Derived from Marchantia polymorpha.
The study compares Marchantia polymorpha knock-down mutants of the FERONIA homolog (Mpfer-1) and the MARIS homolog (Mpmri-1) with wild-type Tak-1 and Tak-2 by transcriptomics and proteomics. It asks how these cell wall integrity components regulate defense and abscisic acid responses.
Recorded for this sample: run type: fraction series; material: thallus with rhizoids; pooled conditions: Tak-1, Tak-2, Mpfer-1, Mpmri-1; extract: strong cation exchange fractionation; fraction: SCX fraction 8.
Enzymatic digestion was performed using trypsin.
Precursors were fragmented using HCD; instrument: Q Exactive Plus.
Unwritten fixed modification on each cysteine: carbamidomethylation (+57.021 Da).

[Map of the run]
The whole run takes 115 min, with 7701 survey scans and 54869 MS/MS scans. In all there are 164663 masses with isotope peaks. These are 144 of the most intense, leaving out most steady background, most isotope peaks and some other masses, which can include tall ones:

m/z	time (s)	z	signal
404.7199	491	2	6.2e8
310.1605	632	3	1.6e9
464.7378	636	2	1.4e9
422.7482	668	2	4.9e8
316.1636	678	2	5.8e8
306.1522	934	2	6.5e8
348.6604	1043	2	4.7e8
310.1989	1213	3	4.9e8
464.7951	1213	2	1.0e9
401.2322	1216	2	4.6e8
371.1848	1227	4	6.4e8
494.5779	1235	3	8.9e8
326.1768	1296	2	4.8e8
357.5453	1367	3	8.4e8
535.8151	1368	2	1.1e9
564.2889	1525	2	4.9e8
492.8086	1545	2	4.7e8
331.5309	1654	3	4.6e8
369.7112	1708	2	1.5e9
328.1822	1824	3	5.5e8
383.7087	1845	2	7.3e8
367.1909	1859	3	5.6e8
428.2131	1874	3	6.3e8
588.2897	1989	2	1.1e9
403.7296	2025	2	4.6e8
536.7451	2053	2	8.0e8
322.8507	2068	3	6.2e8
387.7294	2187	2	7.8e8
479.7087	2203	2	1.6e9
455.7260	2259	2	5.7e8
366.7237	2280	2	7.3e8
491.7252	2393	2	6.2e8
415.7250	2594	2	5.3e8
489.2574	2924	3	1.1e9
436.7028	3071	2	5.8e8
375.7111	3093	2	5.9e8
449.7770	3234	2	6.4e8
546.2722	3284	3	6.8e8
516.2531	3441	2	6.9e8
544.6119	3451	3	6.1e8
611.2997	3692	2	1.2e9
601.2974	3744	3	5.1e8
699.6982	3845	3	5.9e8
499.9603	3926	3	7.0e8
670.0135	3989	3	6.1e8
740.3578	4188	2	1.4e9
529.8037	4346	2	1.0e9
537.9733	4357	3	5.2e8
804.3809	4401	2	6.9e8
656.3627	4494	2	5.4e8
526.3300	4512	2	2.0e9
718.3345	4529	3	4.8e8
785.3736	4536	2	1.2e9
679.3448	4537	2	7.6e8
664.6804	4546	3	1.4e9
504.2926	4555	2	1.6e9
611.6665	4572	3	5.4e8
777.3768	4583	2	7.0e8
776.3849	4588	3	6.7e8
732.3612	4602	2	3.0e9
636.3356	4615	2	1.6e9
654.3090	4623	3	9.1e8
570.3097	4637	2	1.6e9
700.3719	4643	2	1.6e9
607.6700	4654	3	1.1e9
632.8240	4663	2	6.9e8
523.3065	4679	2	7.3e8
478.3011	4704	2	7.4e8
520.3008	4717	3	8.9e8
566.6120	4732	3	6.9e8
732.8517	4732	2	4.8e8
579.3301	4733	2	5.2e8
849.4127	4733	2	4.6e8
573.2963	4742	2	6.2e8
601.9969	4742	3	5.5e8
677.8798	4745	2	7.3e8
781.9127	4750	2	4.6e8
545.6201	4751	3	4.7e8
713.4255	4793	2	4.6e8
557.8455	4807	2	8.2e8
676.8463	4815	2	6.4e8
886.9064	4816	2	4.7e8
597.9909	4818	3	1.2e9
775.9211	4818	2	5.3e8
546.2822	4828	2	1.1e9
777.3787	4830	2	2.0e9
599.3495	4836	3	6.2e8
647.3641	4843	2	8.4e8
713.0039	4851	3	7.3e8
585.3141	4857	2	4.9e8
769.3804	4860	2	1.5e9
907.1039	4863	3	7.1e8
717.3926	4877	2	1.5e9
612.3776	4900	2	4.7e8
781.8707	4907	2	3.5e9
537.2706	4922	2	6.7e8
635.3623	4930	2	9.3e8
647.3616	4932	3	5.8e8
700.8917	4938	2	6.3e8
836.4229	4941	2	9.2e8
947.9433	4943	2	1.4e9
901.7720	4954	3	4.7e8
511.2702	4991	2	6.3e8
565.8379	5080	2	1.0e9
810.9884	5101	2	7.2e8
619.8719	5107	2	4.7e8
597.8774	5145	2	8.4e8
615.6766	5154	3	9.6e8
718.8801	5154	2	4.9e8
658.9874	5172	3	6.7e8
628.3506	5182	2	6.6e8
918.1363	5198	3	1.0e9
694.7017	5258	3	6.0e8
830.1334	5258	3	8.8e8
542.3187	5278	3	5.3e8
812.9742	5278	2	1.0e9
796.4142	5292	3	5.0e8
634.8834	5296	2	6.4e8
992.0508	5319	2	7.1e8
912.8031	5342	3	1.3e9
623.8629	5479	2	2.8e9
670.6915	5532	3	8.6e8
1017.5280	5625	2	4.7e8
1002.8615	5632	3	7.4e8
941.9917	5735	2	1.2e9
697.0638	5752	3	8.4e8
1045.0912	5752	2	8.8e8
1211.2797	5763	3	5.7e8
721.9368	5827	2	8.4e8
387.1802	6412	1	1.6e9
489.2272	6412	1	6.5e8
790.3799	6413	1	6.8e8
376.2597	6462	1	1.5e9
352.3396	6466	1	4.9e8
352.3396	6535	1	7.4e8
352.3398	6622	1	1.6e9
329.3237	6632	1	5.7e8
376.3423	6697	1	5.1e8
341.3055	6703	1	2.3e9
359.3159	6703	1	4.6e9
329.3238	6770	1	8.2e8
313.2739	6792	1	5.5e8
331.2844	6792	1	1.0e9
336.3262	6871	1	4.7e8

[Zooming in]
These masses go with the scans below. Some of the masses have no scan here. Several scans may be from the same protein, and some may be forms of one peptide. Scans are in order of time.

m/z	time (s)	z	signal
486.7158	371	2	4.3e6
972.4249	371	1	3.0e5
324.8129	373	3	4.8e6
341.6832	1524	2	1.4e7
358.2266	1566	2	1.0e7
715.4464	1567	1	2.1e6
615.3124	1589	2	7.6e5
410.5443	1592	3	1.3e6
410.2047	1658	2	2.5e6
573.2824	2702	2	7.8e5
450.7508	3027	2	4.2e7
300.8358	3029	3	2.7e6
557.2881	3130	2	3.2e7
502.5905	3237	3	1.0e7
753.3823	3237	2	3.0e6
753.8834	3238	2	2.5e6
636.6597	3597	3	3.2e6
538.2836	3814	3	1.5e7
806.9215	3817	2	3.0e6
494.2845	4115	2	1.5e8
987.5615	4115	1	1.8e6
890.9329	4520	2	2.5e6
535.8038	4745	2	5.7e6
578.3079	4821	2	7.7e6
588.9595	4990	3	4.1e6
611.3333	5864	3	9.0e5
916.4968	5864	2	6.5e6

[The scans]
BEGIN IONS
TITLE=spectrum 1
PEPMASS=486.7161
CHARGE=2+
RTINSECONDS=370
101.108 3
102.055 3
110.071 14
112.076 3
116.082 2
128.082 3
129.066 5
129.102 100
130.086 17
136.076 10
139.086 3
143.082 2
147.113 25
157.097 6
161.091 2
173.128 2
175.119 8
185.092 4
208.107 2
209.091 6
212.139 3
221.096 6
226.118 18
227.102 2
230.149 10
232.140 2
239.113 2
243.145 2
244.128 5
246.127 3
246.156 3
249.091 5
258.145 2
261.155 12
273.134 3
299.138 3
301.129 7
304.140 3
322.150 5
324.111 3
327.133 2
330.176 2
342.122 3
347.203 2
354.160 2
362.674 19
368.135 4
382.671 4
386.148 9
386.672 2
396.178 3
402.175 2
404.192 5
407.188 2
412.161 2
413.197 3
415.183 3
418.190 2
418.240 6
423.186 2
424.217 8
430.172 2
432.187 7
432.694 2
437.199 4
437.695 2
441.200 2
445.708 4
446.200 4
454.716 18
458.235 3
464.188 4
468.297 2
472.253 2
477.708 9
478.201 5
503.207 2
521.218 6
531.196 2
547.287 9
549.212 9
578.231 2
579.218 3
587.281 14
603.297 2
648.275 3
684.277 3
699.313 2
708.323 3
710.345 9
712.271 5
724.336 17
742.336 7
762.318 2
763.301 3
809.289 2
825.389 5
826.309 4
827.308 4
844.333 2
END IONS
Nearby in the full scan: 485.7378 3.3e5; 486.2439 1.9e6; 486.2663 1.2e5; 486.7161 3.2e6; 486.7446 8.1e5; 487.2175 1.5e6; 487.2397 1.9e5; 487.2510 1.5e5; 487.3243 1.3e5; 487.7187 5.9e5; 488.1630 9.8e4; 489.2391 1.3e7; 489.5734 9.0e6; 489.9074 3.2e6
Marked peaks:
129.102: y1-H2O
147.113: y1
362.674: y5^2
454.716: precursor-CH4SO^2
130.086: y1-NH3
724.336: y5
110.071: Imm-H
587.281: y4
261.155: y2
136.076: Imm-Y
549.212: b4
386.148: b3
477.708: precursor-H2O^2
424.217: y3
221.096: a2
521.218: a4
249.091: b2
712.271: b5
244.128: y2-NH3
404.192: y6-H2O^2
478.201: precursor-NH3^2
322.150: b3-CH4SO
825.389: y6
185.092: b2-CH4SO
368.135: b3-H2O
827.308: b6 iso1
826.309: b6
684.277: a5
413.197: y6^2
648.275: b5-CH4SO
101.108: Imm-K
578.231: int HYYN
762.318: b6-CH4SO
402.175: int THY
531.196: b4-H2O
243.145: y2-H2O
407.188: y3-NH3
809.289: b6-NH3
354.160: y5-NH3^2
Assignment: M[Oxidation]THYYNK (confidence 0.99)

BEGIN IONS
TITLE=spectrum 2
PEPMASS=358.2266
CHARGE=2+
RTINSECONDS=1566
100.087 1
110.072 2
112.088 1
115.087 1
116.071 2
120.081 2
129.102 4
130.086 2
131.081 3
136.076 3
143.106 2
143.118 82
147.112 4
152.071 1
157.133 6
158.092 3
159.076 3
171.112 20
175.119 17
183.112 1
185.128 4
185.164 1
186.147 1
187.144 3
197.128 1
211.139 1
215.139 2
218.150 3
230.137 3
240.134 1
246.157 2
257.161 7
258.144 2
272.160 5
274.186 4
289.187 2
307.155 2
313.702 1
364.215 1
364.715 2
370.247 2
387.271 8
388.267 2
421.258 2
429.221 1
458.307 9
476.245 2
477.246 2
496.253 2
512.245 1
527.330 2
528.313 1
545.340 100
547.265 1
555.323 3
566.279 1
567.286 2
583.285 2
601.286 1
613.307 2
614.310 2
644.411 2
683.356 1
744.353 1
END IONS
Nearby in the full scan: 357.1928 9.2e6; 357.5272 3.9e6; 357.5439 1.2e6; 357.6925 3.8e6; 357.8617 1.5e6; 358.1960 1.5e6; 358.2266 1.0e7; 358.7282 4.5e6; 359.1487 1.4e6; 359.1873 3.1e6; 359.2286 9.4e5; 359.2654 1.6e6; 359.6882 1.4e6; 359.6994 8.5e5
Marked peaks:
545.340: y5
143.118: a2
171.112: b2
175.119: y1
458.307: y4
387.271: y3
257.161: y2-NH3
157.133: int AI-CO
272.160: int SAI
185.128: int AI
274.186: y2
159.076: int SA
131.081: int SA-CO
158.092: y1-NH3
644.411: y6
527.330: y5-H2O
370.247: y3-NH3
258.144: b3
112.088: Imm-R-NH3
313.702: y6-H2O^2
528.313: y5-NH3
240.134: b3-H2O
Assignment: AVSAIVR (confidence 0.99)

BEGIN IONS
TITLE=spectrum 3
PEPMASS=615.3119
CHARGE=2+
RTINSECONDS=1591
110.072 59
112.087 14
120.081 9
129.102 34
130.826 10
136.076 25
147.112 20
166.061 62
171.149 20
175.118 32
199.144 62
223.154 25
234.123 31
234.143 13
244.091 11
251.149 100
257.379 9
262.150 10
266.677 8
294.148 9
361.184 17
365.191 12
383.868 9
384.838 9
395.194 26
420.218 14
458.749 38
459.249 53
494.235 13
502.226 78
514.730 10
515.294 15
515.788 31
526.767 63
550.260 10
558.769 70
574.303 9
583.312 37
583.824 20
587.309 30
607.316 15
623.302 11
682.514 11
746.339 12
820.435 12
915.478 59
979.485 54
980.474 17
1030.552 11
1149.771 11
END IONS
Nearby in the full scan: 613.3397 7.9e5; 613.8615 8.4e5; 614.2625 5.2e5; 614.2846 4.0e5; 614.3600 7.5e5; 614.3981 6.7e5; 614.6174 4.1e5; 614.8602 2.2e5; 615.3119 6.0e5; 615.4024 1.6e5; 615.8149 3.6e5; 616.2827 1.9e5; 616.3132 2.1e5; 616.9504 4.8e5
Marked peaks:
251.149: b2
558.769: y9^2
526.767: y9-CH4SO^2
915.478: y8-CH4SO
110.072: Imm-H
979.485: y8
583.312: precursor-CH4SO^2
129.102: y1-H2O
395.194: y3
223.154: a2
147.112: y1
607.316: b5
494.235: b4
365.191: b3
623.302: y5
550.260: y9-NH3^2
294.148: y2
Assignment: IHNELVETM[Oxidation]K (confidence 0.99)

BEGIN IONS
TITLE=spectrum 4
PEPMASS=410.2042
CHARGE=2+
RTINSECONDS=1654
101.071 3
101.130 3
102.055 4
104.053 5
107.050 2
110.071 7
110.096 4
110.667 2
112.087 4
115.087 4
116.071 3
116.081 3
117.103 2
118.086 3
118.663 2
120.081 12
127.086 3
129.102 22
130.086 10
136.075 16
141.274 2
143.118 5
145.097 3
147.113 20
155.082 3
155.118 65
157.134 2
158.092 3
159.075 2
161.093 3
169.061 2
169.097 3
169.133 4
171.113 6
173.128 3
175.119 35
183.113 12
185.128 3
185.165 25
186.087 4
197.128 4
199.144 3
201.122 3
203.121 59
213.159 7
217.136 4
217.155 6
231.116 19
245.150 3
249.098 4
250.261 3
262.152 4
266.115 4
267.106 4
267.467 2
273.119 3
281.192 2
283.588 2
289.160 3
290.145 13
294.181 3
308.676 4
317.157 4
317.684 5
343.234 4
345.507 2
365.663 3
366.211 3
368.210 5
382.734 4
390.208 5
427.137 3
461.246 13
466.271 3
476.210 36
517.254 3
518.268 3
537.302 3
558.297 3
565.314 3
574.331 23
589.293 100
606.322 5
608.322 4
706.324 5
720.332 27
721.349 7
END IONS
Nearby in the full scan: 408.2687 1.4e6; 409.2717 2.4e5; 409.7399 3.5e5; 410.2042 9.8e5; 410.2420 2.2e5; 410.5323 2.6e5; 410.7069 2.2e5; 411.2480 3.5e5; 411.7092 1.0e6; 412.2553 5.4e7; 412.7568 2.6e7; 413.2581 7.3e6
Marked peaks:
589.293: y5
203.121: a2
476.210: y4
175.119: y1
720.332: y6
231.116: b2
290.145: y2
104.053: Imm-M
102.055: Imm-E
112.087: Imm-R-NH3
158.092: y1-NH3
273.119: y2-NH3
Assignment: VMLGEDR (confidence 0.98)

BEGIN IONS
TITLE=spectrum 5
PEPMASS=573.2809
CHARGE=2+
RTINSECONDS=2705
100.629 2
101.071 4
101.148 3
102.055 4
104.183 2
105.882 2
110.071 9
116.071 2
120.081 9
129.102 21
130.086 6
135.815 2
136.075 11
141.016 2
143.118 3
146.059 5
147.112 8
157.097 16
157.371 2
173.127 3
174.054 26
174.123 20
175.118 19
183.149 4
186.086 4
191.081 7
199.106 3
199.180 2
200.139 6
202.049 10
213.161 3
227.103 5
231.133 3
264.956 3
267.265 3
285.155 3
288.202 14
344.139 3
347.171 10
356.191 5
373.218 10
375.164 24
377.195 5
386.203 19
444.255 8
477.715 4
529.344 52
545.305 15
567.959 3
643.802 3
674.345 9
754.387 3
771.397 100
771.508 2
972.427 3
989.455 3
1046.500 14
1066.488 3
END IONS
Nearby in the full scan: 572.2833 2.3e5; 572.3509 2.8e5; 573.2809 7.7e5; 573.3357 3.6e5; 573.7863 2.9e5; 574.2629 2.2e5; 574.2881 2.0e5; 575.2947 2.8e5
Marked peaks:
771.397: y7
375.164: b3
129.102: a2
175.118: y1
386.203: y7^2
157.097: b2
545.305: y5
1046.500: y9
373.218: y3
347.171: a3
674.345: y6
444.255: y4
227.103: int PE
356.191: y3-NH3
377.195: y7-H2O^2
102.055: Imm-E
199.106: int PT
989.455: y8
972.427: y8-NH3
Assignment: VGW[Dioxidation]PETAPTR (confidence 0.90)

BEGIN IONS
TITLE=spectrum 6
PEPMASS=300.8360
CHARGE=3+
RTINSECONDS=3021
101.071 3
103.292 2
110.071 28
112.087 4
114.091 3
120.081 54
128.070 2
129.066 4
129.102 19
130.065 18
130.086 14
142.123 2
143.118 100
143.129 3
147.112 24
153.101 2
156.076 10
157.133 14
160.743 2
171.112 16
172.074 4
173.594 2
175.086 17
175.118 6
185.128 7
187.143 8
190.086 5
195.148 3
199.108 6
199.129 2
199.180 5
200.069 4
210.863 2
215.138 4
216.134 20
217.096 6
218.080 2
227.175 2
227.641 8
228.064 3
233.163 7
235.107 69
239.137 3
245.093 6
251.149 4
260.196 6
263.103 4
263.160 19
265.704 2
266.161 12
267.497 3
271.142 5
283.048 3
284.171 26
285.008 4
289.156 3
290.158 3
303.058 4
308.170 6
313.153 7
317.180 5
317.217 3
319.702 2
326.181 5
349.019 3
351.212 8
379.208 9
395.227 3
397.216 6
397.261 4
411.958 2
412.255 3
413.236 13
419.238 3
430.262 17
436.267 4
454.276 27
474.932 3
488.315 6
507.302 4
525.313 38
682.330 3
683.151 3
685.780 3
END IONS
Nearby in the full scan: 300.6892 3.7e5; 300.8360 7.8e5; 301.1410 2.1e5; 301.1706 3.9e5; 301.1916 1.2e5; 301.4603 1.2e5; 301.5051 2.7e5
Marked peaks:
143.118: int GL-CO
235.107: a2
120.081: Imm-F
525.313: y5
110.071: Imm-H
454.276: y4
284.171: y2
147.112: y1
263.160: y5^2
129.102: y1-H2O
171.112: int GL
157.133: int IA-CO
130.086: y1-NH3
266.161: y2-H2O
379.208: int AGLH
227.641: y4^2
185.128: int IA
245.093: b2-H2O
308.170: int GLH
436.267: y4-H2O
263.103: b2
251.149: int LH
129.066: int AG
101.071: int AG-CO
199.129: y3^2
319.702: y6^2
Assignment: DFIAGLHK (confidence 0.99)

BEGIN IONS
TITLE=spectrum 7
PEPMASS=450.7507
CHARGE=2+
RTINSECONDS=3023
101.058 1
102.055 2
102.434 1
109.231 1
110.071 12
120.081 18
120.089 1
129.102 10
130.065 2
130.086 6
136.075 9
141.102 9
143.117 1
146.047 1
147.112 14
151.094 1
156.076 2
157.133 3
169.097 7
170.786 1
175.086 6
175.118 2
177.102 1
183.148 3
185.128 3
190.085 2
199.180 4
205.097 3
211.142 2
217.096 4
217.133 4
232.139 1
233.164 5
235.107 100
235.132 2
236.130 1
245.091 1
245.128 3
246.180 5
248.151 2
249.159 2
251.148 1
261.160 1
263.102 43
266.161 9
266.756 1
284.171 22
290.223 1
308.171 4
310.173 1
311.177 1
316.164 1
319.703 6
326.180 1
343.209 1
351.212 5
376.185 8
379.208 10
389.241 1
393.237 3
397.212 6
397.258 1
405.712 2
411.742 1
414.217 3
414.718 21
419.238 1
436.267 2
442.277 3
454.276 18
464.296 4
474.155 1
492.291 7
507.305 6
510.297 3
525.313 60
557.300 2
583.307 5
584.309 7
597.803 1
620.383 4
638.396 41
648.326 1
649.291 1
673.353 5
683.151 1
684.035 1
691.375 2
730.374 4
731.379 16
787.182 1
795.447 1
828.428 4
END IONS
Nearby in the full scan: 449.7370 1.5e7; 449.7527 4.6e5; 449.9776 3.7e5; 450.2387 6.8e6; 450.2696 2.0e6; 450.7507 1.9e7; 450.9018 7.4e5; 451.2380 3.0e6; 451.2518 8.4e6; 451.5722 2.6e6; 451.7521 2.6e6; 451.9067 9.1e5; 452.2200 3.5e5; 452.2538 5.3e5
The same neutral mass as scan 6, in a different charge state and at about the same time. The peaks in common include that scan's b2, y1, y2, y4, y5 and y6^2.
Marked peaks:
235.107: a2
525.313: y5
263.102: b2
638.396: y6
284.171: y2
120.081: Imm-F
454.276: y4
147.112: y1
110.071: Imm-H
129.102: y1-H2O
379.208: int AGLH
266.161: y2-H2O
376.185: b3
130.086: y1-NH3
319.703: y6^2
233.164: int FI-CO
308.171: int GLH
393.237: y7^2
157.133: int IA-CO
185.128: int IA
436.267: y4-H2O
251.148: int LH
261.160: int FI
245.091: b2-H2O
397.258: y3
Assignment: DFIAGLHK (confidence 0.99)

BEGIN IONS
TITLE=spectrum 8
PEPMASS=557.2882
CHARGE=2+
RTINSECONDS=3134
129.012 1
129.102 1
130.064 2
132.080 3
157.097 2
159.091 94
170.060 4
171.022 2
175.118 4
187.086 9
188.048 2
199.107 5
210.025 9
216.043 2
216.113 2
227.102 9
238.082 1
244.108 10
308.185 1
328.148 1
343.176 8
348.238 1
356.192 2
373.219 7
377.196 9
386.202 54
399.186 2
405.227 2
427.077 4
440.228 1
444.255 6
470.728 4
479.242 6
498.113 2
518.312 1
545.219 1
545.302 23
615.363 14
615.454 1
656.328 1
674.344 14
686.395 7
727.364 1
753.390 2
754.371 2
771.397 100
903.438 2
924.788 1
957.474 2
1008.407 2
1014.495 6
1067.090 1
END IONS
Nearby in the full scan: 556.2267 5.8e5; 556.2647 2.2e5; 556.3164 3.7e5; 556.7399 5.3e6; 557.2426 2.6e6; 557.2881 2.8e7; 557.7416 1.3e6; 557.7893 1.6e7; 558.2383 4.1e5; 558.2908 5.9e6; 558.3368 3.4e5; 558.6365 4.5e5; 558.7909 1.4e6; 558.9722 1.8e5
Compared with scan 5, the neutral mass is about 31.99 Da lighter. Shared peaks include that scan's b2, y1, y3, y4, y5, y6, y7 and y7^2. Shifted by that mass: scan 5's b3 to 343.176, y8 to 957.474, y9 to 1014.495.
Marked peaks:
771.397: y7
159.091: Imm-W
386.202: y7^2
545.302: y5
674.344: y6
244.108: int GW
227.102: int PE
377.196: y7-H2O^2
343.176: b3
373.219: y3
444.255: y4
1014.495: y9
479.242: y8^2
199.107: int PT
470.728: y8-NH3^2
175.118: y1
157.097: b2
356.192: y3-NH3
216.113: int GW-CO
399.186: int PETA
957.474: y8
754.371: y7-NH3
753.390: y7-H2O
328.148: int PET
129.102: a2
440.228: b4
656.328: y6-H2O
Assignment: VGWPETAPTR (confidence 0.99)

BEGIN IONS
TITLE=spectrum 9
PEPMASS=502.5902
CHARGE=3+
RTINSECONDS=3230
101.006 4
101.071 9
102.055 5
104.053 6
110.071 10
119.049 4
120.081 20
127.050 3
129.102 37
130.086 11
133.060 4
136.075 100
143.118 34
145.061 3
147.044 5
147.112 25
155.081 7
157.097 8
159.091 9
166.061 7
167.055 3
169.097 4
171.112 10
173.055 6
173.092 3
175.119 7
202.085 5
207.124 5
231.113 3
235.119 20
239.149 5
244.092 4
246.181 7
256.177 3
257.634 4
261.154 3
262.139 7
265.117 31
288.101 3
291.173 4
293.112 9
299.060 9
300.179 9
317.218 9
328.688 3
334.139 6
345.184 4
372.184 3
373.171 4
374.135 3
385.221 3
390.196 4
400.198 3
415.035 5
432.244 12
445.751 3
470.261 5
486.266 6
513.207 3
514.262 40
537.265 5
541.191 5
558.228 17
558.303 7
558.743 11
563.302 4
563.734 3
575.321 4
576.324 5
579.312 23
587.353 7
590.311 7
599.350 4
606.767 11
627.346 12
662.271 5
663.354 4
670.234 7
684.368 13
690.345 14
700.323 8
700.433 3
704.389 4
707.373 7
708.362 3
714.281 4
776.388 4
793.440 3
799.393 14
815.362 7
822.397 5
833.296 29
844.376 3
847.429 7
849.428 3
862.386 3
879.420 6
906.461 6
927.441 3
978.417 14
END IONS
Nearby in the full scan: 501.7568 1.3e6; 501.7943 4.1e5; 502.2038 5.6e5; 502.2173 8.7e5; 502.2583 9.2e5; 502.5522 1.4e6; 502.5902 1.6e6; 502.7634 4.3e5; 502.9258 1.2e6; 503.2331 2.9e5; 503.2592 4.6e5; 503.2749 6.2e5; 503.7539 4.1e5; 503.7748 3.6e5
Marked peaks:
514.262: b4
129.102: y1-H2O
147.112: y1
579.312: y5
120.081: b2-NH3^2
690.345: y6-NH3
799.393: b7
684.368: b6
432.244: y4
627.346: b5
130.086: y1-NH3
317.218: y3
101.071: Imm-Q
707.373: y6
246.181: y2
486.266: a4
879.420: y8
334.139: int FDA
102.055: Imm-E
822.397: y7
239.149: b2-NH3
345.184: y6-H2O^2
257.634: b4^2
599.350: a5
400.198: b7^2
385.221: b3
256.177: b2
862.386: y8-NH3
Assignment: VREELGDQFDAVK (confidence 0.99)

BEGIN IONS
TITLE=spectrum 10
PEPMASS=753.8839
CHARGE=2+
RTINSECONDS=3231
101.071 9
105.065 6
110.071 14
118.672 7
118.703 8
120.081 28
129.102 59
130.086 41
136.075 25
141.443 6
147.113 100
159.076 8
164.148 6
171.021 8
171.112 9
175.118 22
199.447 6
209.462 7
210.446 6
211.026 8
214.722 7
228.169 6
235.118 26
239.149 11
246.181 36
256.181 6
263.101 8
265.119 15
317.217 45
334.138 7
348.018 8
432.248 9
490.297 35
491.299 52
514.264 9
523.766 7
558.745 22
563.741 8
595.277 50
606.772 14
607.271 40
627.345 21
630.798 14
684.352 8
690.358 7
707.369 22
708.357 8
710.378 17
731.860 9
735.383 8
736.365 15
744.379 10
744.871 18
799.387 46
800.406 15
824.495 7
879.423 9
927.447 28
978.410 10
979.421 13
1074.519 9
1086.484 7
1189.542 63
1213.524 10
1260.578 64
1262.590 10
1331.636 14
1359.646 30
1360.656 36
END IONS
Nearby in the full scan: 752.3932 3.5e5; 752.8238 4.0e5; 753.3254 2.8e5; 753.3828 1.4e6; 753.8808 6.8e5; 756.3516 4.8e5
Marked peaks:
147.113: y1
1260.578: b11
1189.542: b10
129.102: y1-H2O
595.277: b10^2
799.387: b7
317.217: y3
130.086: y1-NH3
246.181: y2
1360.656: b12 iso1
1359.646: b12
927.447: b8
120.081: Imm-F
707.369: y6
627.345: b5
744.871: precursor-NH3^2
630.798: b11^2
239.149: b2-NH3
744.379: precursor-H2O^2
101.071: Imm-Q
514.264: b4
432.248: y4
1074.519: b9
171.112: int LG
879.423: y8
263.101: int FD
690.358: y6-NH3
334.138: int FDA
228.169: y2-H2O
256.181: b2
Assignment: VREELGDQFDAVK with an M+1 precursor (confidence 0.99)

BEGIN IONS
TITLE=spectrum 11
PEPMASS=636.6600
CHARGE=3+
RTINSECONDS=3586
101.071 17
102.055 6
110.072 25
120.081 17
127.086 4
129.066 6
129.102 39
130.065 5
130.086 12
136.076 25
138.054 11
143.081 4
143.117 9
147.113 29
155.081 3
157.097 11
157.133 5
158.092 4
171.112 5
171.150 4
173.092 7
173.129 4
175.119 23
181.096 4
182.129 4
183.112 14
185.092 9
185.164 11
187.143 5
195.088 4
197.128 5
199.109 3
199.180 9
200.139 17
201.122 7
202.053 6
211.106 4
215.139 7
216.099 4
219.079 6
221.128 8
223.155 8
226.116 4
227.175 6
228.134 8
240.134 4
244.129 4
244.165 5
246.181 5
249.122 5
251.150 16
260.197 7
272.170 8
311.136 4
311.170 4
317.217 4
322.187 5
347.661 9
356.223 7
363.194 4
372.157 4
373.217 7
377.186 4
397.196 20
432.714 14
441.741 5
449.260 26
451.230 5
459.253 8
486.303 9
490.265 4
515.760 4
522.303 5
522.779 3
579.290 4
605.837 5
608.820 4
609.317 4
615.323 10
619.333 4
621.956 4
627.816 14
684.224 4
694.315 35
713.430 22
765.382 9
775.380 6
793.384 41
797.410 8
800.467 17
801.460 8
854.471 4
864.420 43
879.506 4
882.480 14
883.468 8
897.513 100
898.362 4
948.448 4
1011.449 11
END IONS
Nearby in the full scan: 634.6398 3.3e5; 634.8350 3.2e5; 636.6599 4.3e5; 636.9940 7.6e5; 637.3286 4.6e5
Marked peaks:
897.513: y9
864.420: b9
793.384: b8
129.102: int GV-CO
694.315: b7
449.260: y9^2
110.072: Imm-H
175.119: y1
713.430: y7
397.196: b8^2
800.467: y8
251.150: b2
432.714: b9^2
1011.449: b10
157.097: int GV
615.323: precursor-CH4SO^3
185.092: int PS
143.117: int VA-CO
486.303: y4
347.661: b7^2
199.180: int IL-CO
223.155: a2
228.134: int GVA
272.170: y2
215.139: int LT
373.217: y3
102.055: Imm-E
219.079: int AM[Oxidation]
227.175: int IL
197.128: int LT-H2O
171.112: int VA
451.230: b4
187.143: int LT-CO
322.187: b3
158.092: y1-NH3
181.096: int TP-H2O
879.506: y9-H2O
226.116: b4^2
199.109: int TP
522.779: y10^2
Assignment: HLAEEGGVAM[Oxidation]PSGGILTPR (confidence 0.99)

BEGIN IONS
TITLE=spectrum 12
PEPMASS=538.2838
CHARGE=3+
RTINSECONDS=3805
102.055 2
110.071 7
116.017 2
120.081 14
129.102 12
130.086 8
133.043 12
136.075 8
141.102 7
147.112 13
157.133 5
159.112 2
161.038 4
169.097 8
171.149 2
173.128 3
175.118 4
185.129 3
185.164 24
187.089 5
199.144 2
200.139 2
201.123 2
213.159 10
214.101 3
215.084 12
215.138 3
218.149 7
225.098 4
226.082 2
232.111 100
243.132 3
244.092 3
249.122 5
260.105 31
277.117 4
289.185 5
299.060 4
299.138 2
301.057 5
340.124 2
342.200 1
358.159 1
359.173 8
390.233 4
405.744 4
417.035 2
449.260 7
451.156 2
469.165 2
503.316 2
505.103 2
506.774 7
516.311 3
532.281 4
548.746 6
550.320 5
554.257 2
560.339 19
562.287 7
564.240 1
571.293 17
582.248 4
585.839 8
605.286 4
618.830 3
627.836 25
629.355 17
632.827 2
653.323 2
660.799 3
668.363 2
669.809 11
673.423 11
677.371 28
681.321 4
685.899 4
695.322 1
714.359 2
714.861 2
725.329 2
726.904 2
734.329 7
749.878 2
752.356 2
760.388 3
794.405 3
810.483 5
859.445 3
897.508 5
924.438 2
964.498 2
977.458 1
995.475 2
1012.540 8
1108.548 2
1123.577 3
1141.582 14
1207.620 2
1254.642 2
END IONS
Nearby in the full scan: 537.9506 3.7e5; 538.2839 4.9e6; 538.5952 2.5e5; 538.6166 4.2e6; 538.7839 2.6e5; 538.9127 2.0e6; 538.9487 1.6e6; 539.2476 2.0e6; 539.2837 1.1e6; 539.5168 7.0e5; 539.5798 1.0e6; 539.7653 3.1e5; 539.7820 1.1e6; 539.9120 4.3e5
Marked peaks:
232.111: a2
260.105: b2
677.371: y13^2
627.836: y12^2
185.164: int VI-CO
560.339: y6
571.293: y11^2
1141.582: y11
147.112: y1
133.043: a1
129.102: y1-H2O
673.423: y7
213.159: int VI
359.173: b3
1012.540: y10
130.086: y1-NH3
449.260: y9^2
110.071: Imm-H
218.149: y2
562.287: y11-H2O^2
506.774: y10^2
810.483: y8
897.508: y9
289.185: y3
405.744: y8^2
390.233: y4
225.098: int SH
532.281: precursor-H2O^3
215.138: int LT
243.132: int IE
1123.577: y11-H2O
618.830: y12-H2O^2
171.149: int VV-CO
668.363: y13-H2O^2
503.316: y5
102.055: Imm-E
726.904: y14^2
199.144: int VV
200.139: y2-H2O
469.165: int EDSH
201.123: y2-NH3
340.124: int DSH
342.200: int VIE
358.159: int IED
Assignment: CVVIEDSHIGLTAAK (confidence 0.99)

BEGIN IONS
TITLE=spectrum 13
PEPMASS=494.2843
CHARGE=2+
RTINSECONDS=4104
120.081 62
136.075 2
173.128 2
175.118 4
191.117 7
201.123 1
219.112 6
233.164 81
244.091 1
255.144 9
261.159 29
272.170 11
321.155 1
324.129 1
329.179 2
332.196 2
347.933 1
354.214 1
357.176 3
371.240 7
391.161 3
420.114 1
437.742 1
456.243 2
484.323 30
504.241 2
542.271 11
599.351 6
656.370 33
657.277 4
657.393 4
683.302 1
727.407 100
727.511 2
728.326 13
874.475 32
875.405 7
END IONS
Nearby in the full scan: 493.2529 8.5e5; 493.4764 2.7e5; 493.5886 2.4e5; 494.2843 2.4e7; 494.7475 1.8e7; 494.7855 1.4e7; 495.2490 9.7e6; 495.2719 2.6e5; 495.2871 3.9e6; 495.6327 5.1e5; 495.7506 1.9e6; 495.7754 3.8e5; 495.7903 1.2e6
Marked peaks:
727.407: y7
233.164: a2
120.081: Imm-F
656.370: y6
874.475: y8
484.323: y4
261.159: b2
272.170: y2
255.144: y2-NH3
371.240: y3
191.117: int FA-CO
219.112: int FA
599.351: y5
175.118: y1
391.161: int FAGD
357.176: int AGDI
332.196: b3
504.241: b5
244.091: int AGD
354.214: y3-NH3
437.742: y8^2
Assignment: IFAGDIVPR (confidence 0.99)

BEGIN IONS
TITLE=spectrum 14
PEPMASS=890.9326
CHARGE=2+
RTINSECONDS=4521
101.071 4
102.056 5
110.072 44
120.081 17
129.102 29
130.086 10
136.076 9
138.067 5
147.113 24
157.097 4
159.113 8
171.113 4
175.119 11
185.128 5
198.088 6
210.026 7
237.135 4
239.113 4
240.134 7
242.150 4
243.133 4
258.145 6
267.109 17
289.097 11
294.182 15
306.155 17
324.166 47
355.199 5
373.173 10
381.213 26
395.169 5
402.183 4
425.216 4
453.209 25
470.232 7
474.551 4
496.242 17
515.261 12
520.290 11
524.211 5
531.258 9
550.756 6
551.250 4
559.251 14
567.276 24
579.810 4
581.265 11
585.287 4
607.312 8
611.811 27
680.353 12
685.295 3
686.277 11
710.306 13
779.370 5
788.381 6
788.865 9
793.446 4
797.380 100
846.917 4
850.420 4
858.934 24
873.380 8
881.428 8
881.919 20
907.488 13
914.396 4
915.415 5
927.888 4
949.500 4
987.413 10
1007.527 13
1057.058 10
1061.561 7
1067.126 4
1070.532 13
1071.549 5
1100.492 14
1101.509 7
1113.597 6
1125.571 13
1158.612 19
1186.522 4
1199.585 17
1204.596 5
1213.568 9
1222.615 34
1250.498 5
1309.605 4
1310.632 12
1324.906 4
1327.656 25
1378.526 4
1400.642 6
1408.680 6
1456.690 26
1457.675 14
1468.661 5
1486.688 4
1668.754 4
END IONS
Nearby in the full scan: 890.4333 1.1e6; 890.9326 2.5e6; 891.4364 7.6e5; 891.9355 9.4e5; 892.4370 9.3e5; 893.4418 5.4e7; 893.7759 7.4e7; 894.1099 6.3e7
Marked peaks:
1222.615: y10
611.811: y10^2
858.934: precursor-CH4SO^2
1158.612: y10-CH4SO
559.251: b4
1125.571: y9
515.261: b8^2
175.119: y1
373.173: b3
136.076: Imm-Y
531.258: a4
240.134: b2-H2O
1061.561: y9-CH4SO
258.145: b2
1204.596: y10-H2O
102.056: Imm-E
579.810: y10-CH4SO^2
Assignment: KEDWPPLYDM[Oxidation]TTLR (confidence 0.95)
Probably co-isolated: SVHEQEYNLLADSFK [z=2] - y1 147.113, y2 294.182, b3 324.166, y3 381.213, b4 453.209, y4 496.242, y5 567.276, b5 581.265, b6 710.306, y7 793.446, b7 873.380, y8 907.488, b8 987.413, y11 1327.656, y12 1456.690, b13 1486.688

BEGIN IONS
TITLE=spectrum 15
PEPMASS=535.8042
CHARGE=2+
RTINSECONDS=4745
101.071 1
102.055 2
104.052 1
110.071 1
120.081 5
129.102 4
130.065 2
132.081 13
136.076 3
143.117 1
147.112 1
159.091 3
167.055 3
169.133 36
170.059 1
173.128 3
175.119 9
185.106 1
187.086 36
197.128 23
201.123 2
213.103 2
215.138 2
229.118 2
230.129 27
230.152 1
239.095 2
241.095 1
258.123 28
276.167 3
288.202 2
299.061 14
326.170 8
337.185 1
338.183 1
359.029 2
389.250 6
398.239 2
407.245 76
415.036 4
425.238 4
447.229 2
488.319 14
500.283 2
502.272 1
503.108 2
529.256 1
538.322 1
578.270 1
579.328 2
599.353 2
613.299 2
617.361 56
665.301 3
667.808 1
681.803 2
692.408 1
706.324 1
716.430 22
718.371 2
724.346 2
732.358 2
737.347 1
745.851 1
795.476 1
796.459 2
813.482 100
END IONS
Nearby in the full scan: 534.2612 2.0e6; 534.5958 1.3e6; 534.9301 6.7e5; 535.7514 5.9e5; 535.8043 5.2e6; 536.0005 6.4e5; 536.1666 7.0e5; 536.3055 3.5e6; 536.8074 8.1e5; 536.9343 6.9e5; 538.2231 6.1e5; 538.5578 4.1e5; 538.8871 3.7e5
Marked peaks:
813.482: y7
407.245: y7^2
617.361: y5
169.133: int PV-CO
258.123: b2
230.129: a2
197.128: int PV
716.430: y6
488.319: y4
175.119: y1
326.170: int PVE
389.250: y3
425.238: int PVEV
159.091: Imm-W
276.167: y2
201.123: int VE-CO
599.353: y5-H2O
796.459: y7-NH3
215.138: int LT
229.118: int VE
102.055: Imm-E
398.239: y7-H2O^2
500.283: y8^2
538.322: int PVEVL
795.476: y7-H2O
Assignment: AWPVEVLTR (confidence 0.99)

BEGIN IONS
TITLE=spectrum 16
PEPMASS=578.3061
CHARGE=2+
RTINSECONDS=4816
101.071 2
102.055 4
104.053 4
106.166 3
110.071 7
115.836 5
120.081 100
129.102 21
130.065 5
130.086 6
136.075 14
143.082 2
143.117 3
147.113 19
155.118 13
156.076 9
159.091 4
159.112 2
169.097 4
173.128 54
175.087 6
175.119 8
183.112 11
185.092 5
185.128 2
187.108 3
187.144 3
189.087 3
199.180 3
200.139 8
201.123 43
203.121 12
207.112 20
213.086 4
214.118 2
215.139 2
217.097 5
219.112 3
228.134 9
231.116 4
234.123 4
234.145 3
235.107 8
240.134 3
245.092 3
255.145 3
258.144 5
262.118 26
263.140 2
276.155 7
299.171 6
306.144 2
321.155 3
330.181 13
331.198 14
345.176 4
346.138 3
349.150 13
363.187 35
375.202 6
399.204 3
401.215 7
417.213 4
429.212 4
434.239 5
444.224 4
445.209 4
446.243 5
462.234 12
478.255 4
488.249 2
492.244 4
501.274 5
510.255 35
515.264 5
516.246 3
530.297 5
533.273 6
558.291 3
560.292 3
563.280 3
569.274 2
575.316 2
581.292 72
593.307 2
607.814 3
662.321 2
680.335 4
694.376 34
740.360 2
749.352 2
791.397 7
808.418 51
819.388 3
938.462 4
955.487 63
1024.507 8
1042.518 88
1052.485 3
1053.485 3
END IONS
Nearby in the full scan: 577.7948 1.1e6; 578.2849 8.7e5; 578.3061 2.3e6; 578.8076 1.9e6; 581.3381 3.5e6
Marked peaks:
120.081: Imm-F
1042.518: y9
581.292: y5
955.487: y8
173.128: a2
808.418: y7
201.123: b2
510.255: y4
363.187: y3
694.376: y6
262.118: int FN
129.102: y1-H2O
207.112: int SF-CO
147.113: y1
330.181: b3-H2O
349.150: int SFN
462.234: b4
183.112: b2-H2O
228.134: int NI
200.139: int NI-CO
235.107: int SF
1024.507: y9-H2O
276.155: y2
791.397: y7-NH3
299.171: int NIA
375.202: int FNI
130.086: y1-NH3
258.144: y2-H2O
434.239: a4
217.097: int SF-H2O
234.123: int FN-CO
492.244: y4-H2O
445.209: b4-NH3
102.055: Imm-E
444.224: b4-H2O
345.176: y3-H2O
938.462: y8-NH3
558.291: b5-NH3
219.112: int AF
563.280: y5-H2O
575.316: b5
306.144: int AFS
185.128: int IA
Assignment: ISFNIAFSEK (confidence 0.99)

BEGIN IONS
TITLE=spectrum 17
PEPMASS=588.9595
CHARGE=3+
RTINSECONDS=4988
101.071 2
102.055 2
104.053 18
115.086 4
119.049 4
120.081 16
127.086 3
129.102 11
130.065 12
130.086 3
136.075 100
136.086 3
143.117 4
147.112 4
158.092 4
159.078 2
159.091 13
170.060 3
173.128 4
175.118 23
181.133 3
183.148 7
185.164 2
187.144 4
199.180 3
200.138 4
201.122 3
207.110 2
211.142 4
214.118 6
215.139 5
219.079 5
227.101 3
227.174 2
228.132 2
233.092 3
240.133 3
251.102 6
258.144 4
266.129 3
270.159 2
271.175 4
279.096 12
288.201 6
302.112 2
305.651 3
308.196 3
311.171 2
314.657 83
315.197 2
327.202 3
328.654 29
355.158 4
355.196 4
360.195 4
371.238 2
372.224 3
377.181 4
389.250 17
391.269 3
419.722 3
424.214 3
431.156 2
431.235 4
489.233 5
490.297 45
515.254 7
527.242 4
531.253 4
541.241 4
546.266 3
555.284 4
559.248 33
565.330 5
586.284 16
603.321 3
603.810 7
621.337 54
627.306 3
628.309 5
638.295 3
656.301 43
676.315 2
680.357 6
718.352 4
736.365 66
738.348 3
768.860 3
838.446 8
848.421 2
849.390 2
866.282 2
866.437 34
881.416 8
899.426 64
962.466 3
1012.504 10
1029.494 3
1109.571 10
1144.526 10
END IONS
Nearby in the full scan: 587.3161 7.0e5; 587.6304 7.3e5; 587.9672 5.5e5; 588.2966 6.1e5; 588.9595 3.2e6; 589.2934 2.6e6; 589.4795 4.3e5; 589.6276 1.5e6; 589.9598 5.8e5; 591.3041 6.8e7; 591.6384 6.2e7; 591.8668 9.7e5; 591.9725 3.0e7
Relative to scan 14, the neutral mass is about 15.99 Da lighter. Shared peaks include scan 14's b2, b4, b8^2 and y1. Moved by the same mass, divided by the ion's charge: that scan's y9 to 1109.571, y10^2 to 603.810.
Marked peaks:
136.075: Imm-Y
736.365: y6
899.426: y7
621.337: y5
490.297: y4
656.301: b5
866.437: b7
559.248: b4
328.654: b5^2
175.118: y1
104.053: Imm-M
389.250: y3
586.284: int PPLYD
159.091: Imm-W
279.096: int YD
1012.504: y8
1144.526: b9
1109.571: y9
838.446: a7
881.416: y7-H2O
515.254: b8^2
603.810: y10^2
183.148: int PL-CO
288.201: y2
251.102: int YD-CO
215.139: int TL
628.309: a5
489.233: int PLYD
158.092: y1-NH3
271.175: y2-NH3
211.142: int PL
258.144: b2
718.352: y6-H2O
541.241: b4-H2O
377.181: b6^2
355.158: b3-H2O
531.253: a4
555.284: y9^2
187.144: int TL-CO
308.196: int PPL
372.224: y3-NH3
240.133: b2-H2O
603.321: y5-H2O
1029.494: b8
102.055: Imm-E
431.156: int EDW
302.112: int DW
848.421: b7-H2O
311.171: y5^2
371.238: y3-H2O
Assignment: KEDWPPLYDMTTLR (confidence 0.99)

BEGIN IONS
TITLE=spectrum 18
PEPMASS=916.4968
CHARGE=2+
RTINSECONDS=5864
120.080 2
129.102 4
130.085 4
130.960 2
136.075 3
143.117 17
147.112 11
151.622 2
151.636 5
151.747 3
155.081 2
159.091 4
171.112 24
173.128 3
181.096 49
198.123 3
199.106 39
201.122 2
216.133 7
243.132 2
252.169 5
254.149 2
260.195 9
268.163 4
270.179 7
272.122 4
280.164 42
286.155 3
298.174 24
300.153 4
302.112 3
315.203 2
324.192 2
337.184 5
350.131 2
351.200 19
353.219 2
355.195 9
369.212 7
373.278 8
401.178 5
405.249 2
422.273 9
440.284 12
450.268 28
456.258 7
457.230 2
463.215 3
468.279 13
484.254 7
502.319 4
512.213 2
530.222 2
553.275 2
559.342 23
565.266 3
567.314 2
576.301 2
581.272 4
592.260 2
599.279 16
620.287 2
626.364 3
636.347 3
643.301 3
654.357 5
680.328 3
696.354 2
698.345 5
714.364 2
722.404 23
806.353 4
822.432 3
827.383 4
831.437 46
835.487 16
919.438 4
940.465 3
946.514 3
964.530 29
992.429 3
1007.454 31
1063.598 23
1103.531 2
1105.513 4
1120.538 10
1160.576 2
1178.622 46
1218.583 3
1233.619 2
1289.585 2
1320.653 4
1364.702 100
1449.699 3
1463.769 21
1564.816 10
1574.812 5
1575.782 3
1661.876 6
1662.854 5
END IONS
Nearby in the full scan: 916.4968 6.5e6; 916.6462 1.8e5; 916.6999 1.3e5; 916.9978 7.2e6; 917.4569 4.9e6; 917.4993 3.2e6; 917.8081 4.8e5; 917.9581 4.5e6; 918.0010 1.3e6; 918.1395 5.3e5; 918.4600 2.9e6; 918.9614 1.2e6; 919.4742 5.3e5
Marked peaks:
1364.702: y11
181.096: int PT-H2O
1178.622: y10
831.437: y14^2
280.164: int PTV-H2O
199.106: int PT
964.530: y8
450.268: b5-H2O
298.174: int PTV
171.112: b2
559.342: y5
722.404: y6
1063.598: y9
1463.769: y12
351.200: b4-H2O
143.117: a2
599.279: int PTVWD
835.487: y7
468.279: b5
440.284: a5
147.112: y1
1564.816: y13
260.195: y2
373.278: y3
369.212: b4
484.254: int PTVW
1661.876: y14
698.345: int PTVWDV
401.178: int VWD
654.357: b6
502.319: y4
159.091: Imm-W
130.085: y1-NH3
268.163: b3
300.153: int GEL
129.102: y1-H2O
136.075: Imm-Y
626.364: a6
302.112: int WD
173.128: int TV-CO
463.215: int ELYG
636.347: b6-H2O
822.432: y14-H2O^2
286.155: int VW
946.514: y8-H2O
243.132: int EL
350.131: int YGE
201.122: int TV
530.222: int WDVE
Assignment: GLPTVWDVELYGELLK (confidence 0.99)
Probably co-isolated: GDVIESLLPMVDNFER [z=2] - b3 272.122, y4 565.266, b7 714.364, y8 1007.454, y9 1120.538, y10 1233.619, y11 1320.653, y12 1449.699

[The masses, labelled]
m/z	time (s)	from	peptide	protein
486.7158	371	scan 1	M[Oxidation]THYYNK	Uncharacterized protein (A0A2R6WK76)
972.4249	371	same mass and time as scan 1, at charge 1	M[Oxidation]THYYNK	Uncharacterized protein (A0A2R6WK76)
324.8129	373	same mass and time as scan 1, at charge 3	M[Oxidation]THYYNK	Uncharacterized protein (A0A2R6WK76)
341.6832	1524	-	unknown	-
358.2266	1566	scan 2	AVSAIVR	Uncharacterized protein (A0A2R6WK76)
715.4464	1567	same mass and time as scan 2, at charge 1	AVSAIVR	Uncharacterized protein (A0A2R6WK76)
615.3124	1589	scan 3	IHNELVETM[Oxidation]K	Pentacotripeptide-repeat region of PRORP domain-containing protein (A0A176VYQ5)
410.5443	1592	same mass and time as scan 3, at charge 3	IHNELVETM[Oxidation]K	Pentacotripeptide-repeat region of PRORP domain-containing protein (A0A176VYQ5)
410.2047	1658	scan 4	VMLGEDR	Uncharacterized protein (A0A2R6WK76)
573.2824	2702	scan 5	VGW[Dioxidation]PETAPTR	Uncharacterized protein (A0A2R6WK76)
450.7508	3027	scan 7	DFIAGLHK	Uncharacterized protein (A0A2R6WK76)
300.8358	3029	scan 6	DFIAGLHK	Uncharacterized protein (A0A2R6WK76)
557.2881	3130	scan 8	VGWPETAPTR	Uncharacterized protein (A0A2R6WK76)
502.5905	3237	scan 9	VREELGDQFDAVK	AB hydrolase-1 domain-containing protein (A0AAF6AQ23)
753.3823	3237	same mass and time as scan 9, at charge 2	VREELGDQFDAVK	AB hydrolase-1 domain-containing protein (A0AAF6AQ23)
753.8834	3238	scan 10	VREELGDQFDAVK with an M+1 precursor	AB hydrolase-1 domain-containing protein (A0AAF6AQ23)
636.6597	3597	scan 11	HLAEEGGVAM[Oxidation]PSGGILTPR	AB hydrolase-1 domain-containing protein (A0AAF6AQ23)
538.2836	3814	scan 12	CVVIEDSHIGLTAAK	Uncharacterized protein (A0A2R6WK76)
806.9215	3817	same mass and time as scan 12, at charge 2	CVVIEDSHIGLTAAK	Uncharacterized protein (A0A2R6WK76)
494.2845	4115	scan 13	IFAGDIVPR	Uncharacterized protein (A0A2R6WK76)
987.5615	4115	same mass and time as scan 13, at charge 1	IFAGDIVPR	Uncharacterized protein (A0A2R6WK76)
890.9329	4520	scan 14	KEDWPPLYDM[Oxidation]TTLR	AB hydrolase-1 domain-containing protein (A0AAF6AQ23)
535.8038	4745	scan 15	AWPVEVLTR	Pentacotripeptide-repeat region of PRORP domain-containing protein (A0A176VYQ5)
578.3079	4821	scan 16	ISFNIAFSEK	Uncharacterized protein (A0A2R6WK76)
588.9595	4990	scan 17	KEDWPPLYDMTTLR	AB hydrolase-1 domain-containing protein (A0AAF6AQ23)
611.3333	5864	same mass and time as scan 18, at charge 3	GLPTVWDVELYGELLK	Uncharacterized protein (A0A2R6WK76)
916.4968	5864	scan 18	GLPTVWDVELYGELLK	Uncharacterized protein (A0A2R6WK76)

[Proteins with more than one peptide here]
- Scans 1, 2, 4, 5, 6, 7, 8, 12, 13, 16 and 18: 9 peptides of Uncharacterized protein (MARPO_0082s0060, A0A2R6WK76). These scans cover residues 100-125, 133-149, 155-162, 207-220, 226-234 and 256-270 of its 324 residues.
- Scans 3 and 15: 2 peptides of Pentacotripeptide-repeat region of PRORP domain-containing protein (AXG93_1712s1160, A0A176VYQ5). These scans cover residues 127-136 and 368-376 of its 424 residues.
- Scans 9, 10, 11, 14 and 17: 3 peptides of AB hydrolase-1 domain-containing protein (Mp_1g14320, A0AAF6AQ23). These scans cover residues 347-365, 446-458 and 497-510 of its 577 residues.